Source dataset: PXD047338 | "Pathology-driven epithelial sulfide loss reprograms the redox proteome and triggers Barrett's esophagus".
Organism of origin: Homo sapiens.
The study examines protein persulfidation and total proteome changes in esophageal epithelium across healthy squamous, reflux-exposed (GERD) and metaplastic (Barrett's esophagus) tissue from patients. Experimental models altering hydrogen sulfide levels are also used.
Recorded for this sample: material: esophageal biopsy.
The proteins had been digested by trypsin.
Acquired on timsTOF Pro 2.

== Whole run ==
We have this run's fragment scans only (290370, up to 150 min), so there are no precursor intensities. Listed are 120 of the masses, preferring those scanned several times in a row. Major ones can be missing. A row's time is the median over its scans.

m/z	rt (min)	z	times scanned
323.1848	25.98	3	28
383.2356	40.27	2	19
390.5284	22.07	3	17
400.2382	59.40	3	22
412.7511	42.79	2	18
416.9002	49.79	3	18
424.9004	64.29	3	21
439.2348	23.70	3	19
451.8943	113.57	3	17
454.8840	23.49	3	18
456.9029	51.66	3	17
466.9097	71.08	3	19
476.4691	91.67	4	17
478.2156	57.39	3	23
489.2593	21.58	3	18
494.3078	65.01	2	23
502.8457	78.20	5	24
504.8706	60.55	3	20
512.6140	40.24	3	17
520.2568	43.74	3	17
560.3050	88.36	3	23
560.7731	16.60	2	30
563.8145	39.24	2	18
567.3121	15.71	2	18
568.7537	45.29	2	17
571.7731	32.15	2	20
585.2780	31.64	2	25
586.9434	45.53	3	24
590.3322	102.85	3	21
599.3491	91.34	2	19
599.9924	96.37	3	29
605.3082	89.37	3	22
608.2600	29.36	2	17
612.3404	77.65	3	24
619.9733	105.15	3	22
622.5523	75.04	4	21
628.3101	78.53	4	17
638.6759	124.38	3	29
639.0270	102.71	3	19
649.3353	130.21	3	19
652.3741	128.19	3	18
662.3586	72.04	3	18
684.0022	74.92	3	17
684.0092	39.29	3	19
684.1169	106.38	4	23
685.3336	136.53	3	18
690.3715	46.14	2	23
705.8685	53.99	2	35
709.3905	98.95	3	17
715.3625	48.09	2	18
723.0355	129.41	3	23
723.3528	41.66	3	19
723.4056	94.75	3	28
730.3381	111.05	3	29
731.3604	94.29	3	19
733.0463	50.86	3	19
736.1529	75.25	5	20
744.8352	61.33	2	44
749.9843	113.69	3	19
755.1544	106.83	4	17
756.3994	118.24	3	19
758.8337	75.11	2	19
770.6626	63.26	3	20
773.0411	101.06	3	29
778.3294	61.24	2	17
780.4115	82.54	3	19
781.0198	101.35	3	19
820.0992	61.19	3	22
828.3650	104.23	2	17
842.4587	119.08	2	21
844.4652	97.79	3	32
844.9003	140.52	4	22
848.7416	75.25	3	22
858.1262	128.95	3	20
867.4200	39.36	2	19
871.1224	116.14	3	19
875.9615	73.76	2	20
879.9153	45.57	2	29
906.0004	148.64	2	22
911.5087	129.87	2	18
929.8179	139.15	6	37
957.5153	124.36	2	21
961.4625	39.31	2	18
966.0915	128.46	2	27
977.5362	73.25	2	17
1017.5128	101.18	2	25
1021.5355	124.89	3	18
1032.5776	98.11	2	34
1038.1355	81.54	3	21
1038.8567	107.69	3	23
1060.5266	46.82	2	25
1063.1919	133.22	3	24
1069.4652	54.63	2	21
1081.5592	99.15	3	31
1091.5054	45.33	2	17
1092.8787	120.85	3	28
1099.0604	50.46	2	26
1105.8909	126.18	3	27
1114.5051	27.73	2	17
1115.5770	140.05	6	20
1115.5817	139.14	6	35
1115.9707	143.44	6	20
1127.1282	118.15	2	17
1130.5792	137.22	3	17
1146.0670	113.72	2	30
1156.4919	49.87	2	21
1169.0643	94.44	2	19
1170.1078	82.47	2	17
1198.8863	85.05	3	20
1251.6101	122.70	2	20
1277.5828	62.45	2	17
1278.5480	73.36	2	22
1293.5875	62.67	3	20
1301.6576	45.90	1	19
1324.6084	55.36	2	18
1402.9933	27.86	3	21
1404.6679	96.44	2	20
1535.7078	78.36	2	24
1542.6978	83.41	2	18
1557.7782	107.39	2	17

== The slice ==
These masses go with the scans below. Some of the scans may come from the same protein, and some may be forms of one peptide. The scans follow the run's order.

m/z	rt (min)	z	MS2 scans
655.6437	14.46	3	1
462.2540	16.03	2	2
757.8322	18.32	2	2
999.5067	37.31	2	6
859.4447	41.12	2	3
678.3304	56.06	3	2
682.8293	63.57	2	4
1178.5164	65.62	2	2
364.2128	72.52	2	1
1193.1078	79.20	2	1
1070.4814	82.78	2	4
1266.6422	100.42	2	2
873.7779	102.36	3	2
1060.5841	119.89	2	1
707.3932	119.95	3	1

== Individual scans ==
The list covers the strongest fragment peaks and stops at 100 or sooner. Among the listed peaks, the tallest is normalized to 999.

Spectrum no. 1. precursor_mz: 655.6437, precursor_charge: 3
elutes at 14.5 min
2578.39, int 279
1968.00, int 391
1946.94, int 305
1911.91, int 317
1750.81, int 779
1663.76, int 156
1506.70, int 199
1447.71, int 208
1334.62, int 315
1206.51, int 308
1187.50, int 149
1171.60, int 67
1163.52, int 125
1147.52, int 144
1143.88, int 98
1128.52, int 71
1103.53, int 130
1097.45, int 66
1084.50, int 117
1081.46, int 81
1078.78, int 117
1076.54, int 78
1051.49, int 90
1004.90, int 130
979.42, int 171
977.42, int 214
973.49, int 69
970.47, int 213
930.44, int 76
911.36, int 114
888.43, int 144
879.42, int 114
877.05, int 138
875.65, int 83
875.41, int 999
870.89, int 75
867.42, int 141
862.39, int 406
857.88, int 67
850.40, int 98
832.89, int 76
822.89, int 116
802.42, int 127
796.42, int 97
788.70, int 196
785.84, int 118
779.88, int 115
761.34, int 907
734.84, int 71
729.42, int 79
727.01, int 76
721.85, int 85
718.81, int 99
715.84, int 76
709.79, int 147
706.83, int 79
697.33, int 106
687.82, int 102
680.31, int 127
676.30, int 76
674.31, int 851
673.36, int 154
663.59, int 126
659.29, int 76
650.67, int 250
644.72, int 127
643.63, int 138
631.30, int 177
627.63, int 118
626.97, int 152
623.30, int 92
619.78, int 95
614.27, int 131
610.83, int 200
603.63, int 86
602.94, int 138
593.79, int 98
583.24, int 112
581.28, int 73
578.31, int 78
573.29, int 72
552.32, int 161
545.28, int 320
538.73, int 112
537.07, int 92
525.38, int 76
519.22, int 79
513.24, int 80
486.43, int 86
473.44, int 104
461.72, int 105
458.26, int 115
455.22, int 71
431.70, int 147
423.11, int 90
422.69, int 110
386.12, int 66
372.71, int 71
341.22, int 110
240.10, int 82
Peak identities:
674.31	y6
761.34	y7
862.39	y8
431.70	y8^2
977.42	y9
1206.51	y11
1334.62	y12
1447.71	y13
875.41	y16^2
631.30	b6
1103.53	b10
422.69	y8-H2O^2
659.29	y12-NH3^2
715.84	y13-NH3^2
779.88	y14-NH3^2
822.89	y15-H2O^2
930.44	y17-H2O^2
614.27	b6-NH3
593.79	b11-H2O^2
Putative IDs: {"SQSSQLKQTDTSEEGSPR": 0.99}
Protein: Beta/gamma crystallin domain-containing protein 1 (CRYBG1, Q9Y4K1)

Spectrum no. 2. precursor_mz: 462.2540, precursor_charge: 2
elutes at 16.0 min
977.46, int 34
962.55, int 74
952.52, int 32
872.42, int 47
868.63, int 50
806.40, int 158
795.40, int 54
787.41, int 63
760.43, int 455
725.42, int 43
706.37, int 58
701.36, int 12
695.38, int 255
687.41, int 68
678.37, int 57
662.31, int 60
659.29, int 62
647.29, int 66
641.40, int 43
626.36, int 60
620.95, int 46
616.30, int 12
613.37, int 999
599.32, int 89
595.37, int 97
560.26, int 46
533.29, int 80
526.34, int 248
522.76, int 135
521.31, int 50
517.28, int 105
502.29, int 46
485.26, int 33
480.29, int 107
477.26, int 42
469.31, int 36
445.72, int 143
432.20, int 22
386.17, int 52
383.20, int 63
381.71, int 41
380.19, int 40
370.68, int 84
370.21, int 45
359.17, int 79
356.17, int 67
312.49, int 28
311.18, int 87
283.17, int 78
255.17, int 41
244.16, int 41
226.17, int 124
Peak identities:
244.16	y2
469.31	y4
526.34	y5
613.37	y6
760.43	y7
380.19	b7-H2O^2
370.21	int. SGPK
Putative IDs: {"YFSGPKPK": 0.99}
Protein: Polyunsaturated fatty acid lipoxygenase ALOX12 (ALOX12, P18054)

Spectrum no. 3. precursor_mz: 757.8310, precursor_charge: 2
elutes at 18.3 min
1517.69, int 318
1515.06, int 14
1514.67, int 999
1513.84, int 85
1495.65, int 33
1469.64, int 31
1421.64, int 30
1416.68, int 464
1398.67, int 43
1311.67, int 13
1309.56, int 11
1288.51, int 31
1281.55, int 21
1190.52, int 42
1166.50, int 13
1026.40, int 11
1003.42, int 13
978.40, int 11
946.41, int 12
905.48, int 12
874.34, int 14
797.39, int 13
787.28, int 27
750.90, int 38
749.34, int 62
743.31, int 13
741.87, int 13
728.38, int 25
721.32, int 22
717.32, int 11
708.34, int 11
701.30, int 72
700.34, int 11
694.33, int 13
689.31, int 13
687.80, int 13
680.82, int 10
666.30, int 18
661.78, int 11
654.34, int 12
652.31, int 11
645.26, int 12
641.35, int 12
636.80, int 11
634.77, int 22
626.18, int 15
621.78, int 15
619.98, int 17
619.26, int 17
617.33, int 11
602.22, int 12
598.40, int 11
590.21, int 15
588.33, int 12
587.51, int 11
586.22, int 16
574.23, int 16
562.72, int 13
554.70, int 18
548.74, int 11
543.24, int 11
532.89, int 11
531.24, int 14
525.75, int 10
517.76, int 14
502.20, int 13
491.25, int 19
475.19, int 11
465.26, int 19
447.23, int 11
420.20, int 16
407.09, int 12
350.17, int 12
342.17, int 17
Peak identities:
420.20	y4
491.25	y5
787.28	y7
701.30	y12^2
728.38	b6
1166.50	b10
689.31	y7-H3PO4
531.24	y10-H3PO4^2
1190.52	y11-H3PO4
652.31	y12-H3PO4^2
1514.67	parent
Putative IDs: {"LLEKEDS[Phospho]EAADSK": 0.85}
Protein: Beta/gamma crystallin domain-containing protein 1 (CRYBG1, Q9Y4K1)

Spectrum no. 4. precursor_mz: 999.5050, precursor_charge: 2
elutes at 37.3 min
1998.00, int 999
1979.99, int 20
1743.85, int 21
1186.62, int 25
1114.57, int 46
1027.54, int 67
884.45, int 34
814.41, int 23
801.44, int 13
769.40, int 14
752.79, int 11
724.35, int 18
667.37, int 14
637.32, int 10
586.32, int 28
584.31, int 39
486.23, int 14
Peak identities:
586.32	y6
801.44	y8
1027.54	y10
1114.57	y11
814.41	y18^2
884.45	b11
637.32	b8-H2O
724.35	b9-H2O
1998.00	parent
Putative IDs: {"AALDGGVASAASPESKPSPGTK": 0.90}
Protein: Beta/gamma crystallin domain-containing protein 1 (CRYBG1, Q9Y4K1)

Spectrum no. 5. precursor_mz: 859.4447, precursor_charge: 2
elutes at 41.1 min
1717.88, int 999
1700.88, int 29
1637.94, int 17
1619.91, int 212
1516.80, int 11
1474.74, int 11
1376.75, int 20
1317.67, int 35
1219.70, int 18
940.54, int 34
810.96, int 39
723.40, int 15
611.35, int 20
Peak identities:
940.54	y9
1317.67	y12
723.40	y13^2
1516.80	y14
611.35	b6
1474.74	b14
1219.70	y12-H3PO4
1376.75	b14-H3PO4
1717.88	parent
Putative IDs: {"SNAKPLS[Phospho]PKDVVASPK": 0.85}
Protein: Beta/gamma crystallin domain-containing protein 1 (CRYBG1, Q9Y4K1)

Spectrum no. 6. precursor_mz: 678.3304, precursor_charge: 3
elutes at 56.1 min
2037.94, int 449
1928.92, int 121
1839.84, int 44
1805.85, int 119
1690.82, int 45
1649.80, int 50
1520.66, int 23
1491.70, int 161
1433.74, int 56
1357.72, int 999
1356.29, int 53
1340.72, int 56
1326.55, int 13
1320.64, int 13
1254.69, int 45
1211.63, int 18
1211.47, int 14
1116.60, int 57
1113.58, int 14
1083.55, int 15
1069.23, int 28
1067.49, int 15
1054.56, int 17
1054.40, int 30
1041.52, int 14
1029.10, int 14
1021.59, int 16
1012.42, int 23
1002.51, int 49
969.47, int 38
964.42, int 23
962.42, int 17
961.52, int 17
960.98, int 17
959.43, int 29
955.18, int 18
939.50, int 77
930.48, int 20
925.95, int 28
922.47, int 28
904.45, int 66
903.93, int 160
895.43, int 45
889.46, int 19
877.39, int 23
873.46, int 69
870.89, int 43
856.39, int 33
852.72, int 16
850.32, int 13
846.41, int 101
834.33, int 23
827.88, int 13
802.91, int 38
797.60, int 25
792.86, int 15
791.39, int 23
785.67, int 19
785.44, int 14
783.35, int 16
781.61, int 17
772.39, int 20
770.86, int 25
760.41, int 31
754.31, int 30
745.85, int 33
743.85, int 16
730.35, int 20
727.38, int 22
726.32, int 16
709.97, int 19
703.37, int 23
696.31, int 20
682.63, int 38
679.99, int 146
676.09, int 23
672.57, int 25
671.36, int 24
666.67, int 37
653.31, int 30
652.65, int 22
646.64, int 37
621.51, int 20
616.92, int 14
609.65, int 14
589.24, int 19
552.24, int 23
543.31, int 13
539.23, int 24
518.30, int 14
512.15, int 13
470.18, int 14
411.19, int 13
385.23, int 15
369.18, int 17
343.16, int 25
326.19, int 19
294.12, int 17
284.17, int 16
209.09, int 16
Peak identities:
284.17	y2
939.50	y8
745.85	y13^2
1690.82	y15
1805.85	y16
343.16	b3
922.47	y8-NH3
962.42	b9-H2O
539.23	b10-NH3^2
Putative IDs: {"NLDSLGNEHNPFSQPVHK": 0.90}
Protein: Beta/gamma crystallin domain-containing protein 1 (CRYBG1, Q9Y4K1)

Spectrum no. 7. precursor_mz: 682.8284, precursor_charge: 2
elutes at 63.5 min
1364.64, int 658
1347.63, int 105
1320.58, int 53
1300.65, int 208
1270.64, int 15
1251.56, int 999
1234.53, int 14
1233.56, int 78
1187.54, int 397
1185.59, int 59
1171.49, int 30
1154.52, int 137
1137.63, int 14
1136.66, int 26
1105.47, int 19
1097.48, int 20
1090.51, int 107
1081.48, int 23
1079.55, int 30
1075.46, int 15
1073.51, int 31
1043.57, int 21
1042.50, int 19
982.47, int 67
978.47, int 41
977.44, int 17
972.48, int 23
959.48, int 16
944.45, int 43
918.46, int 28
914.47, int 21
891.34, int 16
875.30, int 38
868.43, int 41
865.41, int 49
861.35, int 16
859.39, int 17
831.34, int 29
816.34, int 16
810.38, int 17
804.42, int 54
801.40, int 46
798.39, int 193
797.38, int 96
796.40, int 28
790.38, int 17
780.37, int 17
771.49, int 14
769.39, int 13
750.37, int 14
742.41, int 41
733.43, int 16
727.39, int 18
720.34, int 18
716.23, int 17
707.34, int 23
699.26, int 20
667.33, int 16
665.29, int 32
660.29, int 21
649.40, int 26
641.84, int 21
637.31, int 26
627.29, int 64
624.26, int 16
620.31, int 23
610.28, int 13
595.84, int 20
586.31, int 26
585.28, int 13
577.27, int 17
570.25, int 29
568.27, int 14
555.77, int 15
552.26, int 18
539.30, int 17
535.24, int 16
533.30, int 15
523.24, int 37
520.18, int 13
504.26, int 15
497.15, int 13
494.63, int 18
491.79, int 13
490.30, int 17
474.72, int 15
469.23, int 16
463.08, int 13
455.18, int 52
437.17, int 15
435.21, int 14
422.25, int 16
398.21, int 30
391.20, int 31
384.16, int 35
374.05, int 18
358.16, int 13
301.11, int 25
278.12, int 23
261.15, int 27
Peak identities:
422.25	y3
797.38	y6
868.43	y7
982.47	y8
1097.48	y9
1154.52	y10
1251.56	y11
568.27	b6
796.40	b8
1090.51	b10
552.26	y4-NH3
780.37	y6-NH3
1233.56	y11-H2O
1234.53	y11-NH3
301.11	int. DNA
Putative IDs: {"LPGDNALDM[Oxidation]FQK": 0.99}
Protein: Polyunsaturated fatty acid lipoxygenase ALOX12 (ALOX12, P18054)

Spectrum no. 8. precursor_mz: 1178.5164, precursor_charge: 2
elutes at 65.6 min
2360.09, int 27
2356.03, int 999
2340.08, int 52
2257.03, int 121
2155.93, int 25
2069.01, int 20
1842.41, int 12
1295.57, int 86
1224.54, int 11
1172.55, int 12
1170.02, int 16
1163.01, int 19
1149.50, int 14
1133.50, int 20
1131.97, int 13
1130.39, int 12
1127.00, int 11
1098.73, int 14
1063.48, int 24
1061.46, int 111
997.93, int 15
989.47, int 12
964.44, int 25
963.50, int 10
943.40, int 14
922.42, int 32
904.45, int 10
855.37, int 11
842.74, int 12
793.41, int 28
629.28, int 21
Peak identities:
1061.46	y9
2155.93	y21
629.28	b6
855.37	b8
1224.54	b13
1295.57	b14
2356.03	parent
Putative IDs: {"EAEGELPESGGPAAPPDAELS[Phospho]PR": 0.50}
Protein: Beta/gamma crystallin domain-containing protein 1 (CRYBG1, Q9Y4K1), if the peptide is right

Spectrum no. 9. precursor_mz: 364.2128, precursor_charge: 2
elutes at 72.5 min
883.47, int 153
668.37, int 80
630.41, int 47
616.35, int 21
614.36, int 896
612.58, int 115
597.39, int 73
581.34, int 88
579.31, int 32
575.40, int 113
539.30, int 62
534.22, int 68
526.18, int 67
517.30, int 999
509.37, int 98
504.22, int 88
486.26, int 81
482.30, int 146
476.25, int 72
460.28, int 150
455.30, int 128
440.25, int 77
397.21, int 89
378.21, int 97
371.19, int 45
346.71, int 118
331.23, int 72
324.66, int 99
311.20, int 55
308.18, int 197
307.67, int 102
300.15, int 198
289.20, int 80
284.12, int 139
Peak identities: no ion series assigned
Putative IDs: unidentified

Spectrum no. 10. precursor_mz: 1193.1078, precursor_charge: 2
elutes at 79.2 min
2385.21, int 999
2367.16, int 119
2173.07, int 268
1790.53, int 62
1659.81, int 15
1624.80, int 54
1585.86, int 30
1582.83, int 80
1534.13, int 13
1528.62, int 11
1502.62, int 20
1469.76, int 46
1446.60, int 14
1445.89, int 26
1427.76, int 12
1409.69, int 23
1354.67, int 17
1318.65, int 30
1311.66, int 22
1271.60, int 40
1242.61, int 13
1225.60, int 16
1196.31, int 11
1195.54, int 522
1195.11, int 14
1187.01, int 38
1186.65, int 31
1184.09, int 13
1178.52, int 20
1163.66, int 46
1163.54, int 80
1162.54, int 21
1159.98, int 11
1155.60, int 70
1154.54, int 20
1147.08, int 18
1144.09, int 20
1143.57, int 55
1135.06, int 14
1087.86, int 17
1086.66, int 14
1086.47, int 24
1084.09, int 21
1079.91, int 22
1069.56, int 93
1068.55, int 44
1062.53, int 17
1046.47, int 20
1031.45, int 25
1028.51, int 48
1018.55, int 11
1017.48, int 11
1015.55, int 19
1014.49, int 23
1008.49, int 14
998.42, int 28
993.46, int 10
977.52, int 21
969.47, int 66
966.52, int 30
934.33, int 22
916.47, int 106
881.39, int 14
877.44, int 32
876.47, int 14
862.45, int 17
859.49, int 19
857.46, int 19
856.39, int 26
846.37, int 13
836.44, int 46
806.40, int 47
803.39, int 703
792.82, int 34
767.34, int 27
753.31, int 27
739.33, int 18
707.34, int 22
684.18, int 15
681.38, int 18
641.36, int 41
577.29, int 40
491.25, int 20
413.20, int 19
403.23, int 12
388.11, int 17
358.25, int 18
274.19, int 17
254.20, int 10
Peak identities:
274.19	y2
403.23	y3
577.29	y5
803.39	y7
916.47	y8
1015.55	y9
1659.81	y15
2173.07	y20
1143.57	y21^2
969.47	b9
1068.55	b10
1155.60	b11
1242.61	b12
1469.76	b14
1582.83	b15
1135.06	y21-NH3^2
836.44	b8-H2O
1225.60	b12-NH3
1184.09	parent-H2O^2
2385.21	parent
413.20	int. PVES
Putative IDs: {"VLPVESTQDVSSQVIPESSEVR": 0.99}
Protein: Beta/gamma crystallin domain-containing protein 1 (CRYBG1, Q9Y4K1)

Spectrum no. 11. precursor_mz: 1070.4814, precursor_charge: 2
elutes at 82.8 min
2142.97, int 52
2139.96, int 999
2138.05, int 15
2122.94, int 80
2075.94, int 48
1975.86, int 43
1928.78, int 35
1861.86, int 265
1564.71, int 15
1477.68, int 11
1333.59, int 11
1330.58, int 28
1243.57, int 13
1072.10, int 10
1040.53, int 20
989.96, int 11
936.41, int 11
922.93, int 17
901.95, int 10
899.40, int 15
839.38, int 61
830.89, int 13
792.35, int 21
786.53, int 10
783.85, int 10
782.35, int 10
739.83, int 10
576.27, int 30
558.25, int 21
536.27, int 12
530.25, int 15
Peak identities:
839.38	y7
1243.57	y11
1330.58	y12
1477.68	y13
1564.71	y14
1861.86	y17
576.27	b5
830.89	y15-NH3^2
922.93	y17-NH3^2
558.25	b5-H2O
792.35	b7-H2O
936.41	b9-H2O
2139.96	parent
Putative IDs: {"YDPSISFSGM[Oxidation]SLSDTM[Oxidation]TLR": 0.90}
Protein: Beta/gamma crystallin domain-containing protein 1 (CRYBG1, Q9Y4K1)

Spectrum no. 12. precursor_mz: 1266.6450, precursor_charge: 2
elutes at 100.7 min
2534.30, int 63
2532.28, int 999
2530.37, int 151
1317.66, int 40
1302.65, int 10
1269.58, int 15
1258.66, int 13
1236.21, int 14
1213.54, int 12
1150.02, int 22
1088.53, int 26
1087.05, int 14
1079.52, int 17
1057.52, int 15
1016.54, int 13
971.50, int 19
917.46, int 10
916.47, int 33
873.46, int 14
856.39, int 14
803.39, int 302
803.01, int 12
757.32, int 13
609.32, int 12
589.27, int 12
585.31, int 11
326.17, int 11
Relative to scan 10, this peptide measures about 147.07 Da heavier. Shared peaks include that scan's y7 and y8. Moved by the same mass: that scan's b11 to 1302.65 (b12 here).
Peak identities:
803.39	y7
916.47	y8
1317.66	y12
873.46	b8
1302.65	b12
2532.28	parent
Putative IDs: {"FVLPVESTQDVSSQVIPESSEVR": 0.90}
Protein: Beta/gamma crystallin domain-containing protein 1 (CRYBG1, Q9Y4K1)

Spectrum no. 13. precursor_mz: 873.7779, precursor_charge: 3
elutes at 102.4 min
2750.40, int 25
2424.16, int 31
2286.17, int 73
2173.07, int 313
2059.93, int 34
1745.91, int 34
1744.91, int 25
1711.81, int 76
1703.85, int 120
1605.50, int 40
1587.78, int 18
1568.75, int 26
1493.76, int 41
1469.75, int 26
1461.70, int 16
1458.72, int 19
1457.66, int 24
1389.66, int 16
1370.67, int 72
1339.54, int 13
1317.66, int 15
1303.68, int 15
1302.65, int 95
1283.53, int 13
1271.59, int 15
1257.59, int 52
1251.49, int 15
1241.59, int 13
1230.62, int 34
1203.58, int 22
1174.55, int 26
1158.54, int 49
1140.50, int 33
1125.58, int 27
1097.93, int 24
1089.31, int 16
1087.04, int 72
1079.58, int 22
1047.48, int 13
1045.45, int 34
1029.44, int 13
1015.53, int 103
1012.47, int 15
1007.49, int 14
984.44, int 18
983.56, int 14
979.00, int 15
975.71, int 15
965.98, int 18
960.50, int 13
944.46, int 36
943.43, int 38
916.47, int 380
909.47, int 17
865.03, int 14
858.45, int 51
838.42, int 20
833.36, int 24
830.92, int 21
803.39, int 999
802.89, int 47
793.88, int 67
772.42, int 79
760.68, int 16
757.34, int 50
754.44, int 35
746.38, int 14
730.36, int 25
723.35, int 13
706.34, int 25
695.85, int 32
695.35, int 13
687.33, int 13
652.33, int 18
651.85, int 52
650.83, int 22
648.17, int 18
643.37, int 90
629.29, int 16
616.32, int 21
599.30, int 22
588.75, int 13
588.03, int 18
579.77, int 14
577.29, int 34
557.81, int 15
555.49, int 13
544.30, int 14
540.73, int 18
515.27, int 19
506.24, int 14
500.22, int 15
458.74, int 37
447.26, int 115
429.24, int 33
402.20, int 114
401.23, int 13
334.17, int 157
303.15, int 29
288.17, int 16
Against scan 12, the neutral mass is about 87.04 Da heavier. Recurring here: scan 12's y7, y8 and y12. Shifted by that mass: that scan's b8 to 960.50 (b9 here).
Peak identities:
577.29	y5
706.34	y6
803.39	y7
402.20	y7^2
916.47	y8
458.74	y8^2
1015.53	y9
1230.62	y11
1317.66	y12
2173.07	y20
1087.04	y20^2
2286.17	y21
334.17	b3
447.26	b4
772.42	b7
960.50	b9
1203.58	b11
1302.65	b12
1703.85	b16
1125.58	y10-H2O
650.83	y12-NH3^2
1458.72	b14-H2O
1587.78	b15-NH3
Putative IDs: {"SFVLPVESTQDVSSQVIPESSEVR": 0.99}
Protein: Beta/gamma crystallin domain-containing protein 1 (CRYBG1, Q9Y4K1)

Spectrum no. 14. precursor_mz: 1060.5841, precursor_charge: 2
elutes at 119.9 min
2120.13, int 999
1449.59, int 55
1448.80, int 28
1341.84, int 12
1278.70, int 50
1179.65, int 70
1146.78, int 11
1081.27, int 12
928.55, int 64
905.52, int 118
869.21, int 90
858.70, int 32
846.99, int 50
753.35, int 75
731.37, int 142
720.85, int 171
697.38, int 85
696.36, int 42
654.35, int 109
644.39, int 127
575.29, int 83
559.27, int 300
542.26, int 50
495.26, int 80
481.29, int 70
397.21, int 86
Peak identities:
1179.65	y11
1278.70	y12
1448.80	y14
559.27	b6
654.35	b7-H2O
Putative IDs: {"GSSIDVLGIVANLKETGYGVK": 0.60}
Protein: Beta/gamma crystallin domain-containing protein 1 (CRYBG1, Q9Y4K1), if the peptide is right

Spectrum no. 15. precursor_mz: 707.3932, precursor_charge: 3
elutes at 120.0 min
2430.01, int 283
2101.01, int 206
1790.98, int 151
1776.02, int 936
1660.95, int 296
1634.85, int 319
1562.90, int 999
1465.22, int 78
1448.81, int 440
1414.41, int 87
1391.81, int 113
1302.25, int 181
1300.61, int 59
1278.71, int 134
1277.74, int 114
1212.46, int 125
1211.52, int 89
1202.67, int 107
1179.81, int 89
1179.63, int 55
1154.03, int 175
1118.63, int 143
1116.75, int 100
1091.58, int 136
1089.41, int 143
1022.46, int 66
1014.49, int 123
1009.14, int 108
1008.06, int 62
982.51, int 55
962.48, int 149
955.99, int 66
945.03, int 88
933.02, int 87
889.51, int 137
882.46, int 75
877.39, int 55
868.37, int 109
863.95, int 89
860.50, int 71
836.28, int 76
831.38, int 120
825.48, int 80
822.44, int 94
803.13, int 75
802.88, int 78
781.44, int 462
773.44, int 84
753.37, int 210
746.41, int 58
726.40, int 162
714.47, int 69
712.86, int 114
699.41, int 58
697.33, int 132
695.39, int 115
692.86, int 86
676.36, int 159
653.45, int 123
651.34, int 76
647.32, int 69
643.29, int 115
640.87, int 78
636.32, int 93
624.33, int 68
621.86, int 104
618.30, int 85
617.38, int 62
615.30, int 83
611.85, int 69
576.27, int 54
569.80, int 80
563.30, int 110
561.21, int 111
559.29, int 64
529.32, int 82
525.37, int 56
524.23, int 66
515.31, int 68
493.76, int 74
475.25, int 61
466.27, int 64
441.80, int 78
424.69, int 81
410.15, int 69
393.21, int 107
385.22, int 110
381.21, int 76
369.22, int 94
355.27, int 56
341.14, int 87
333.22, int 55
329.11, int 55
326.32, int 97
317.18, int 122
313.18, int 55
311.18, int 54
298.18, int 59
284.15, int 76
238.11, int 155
Peak identities:
466.27	y4
624.33	y6
753.37	y7
1179.63	y11
1278.71	y12
1391.81	y13
1448.81	y14
781.44	y15^2
1660.95	y16
1776.02	y17
945.03	y18^2
1091.58	y10-NH3
Putative IDs: {"GSSIDVLGIVANLKETGYGVK": 0.99}
Protein: Beta/gamma crystallin domain-containing protein 1 (CRYBG1, Q9Y4K1)

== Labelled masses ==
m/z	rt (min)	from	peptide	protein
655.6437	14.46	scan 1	SQSSQLKQTDTSEEGSPR	CRYBG1
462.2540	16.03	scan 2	YFSGPKPK	ALOX12
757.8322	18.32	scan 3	LLEKEDS[Phospho]EAADSK	CRYBG1
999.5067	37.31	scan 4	AALDGGVASAASPESKPSPGTK	CRYBG1
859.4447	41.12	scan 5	SNAKPLS[Phospho]PKDVVASPK	CRYBG1
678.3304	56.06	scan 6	NLDSLGNEHNPFSQPVHK	CRYBG1
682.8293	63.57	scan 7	LPGDNALDM[Oxidation]FQK	ALOX12
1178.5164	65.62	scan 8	EAEGELPESGGPAAPPDAELS[Phospho]PR (uncertain)	CRYBG1, if the peptide is right
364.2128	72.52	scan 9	unknown	-
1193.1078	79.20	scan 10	VLPVESTQDVSSQVIPESSEVR	CRYBG1
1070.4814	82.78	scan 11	YDPSISFSGM[Oxidation]SLSDTM[Oxidation]TLR	CRYBG1
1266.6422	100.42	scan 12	FVLPVESTQDVSSQVIPESSEVR	CRYBG1
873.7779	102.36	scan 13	SFVLPVESTQDVSSQVIPESSEVR	CRYBG1
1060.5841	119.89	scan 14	GSSIDVLGIVANLKETGYGVK (uncertain)	CRYBG1, if the peptide is right
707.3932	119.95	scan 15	GSSIDVLGIVANLKETGYGVK	CRYBG1

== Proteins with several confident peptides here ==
- Scans 1, 3, 4, 5, 6, 10, 11, 12, 13 and 15: 10 peptides of Beta/gamma crystallin domain-containing protein 1 (CRYBG1, Q9Y4K1). These scans cover residues 144-159, 170-187, 472-493, 657-674, 812-824, 959-982, 1400-1418 and 1741-1761 of its 2131 residues. Scans 8 and 14 may belong here too.
- Scans 2 and 7: 2 peptides of Polyunsaturated fatty acid lipoxygenase ALOX12 (ALOX12, P18054). These scans cover residues 115-126 and 614-621 of its 663 residues.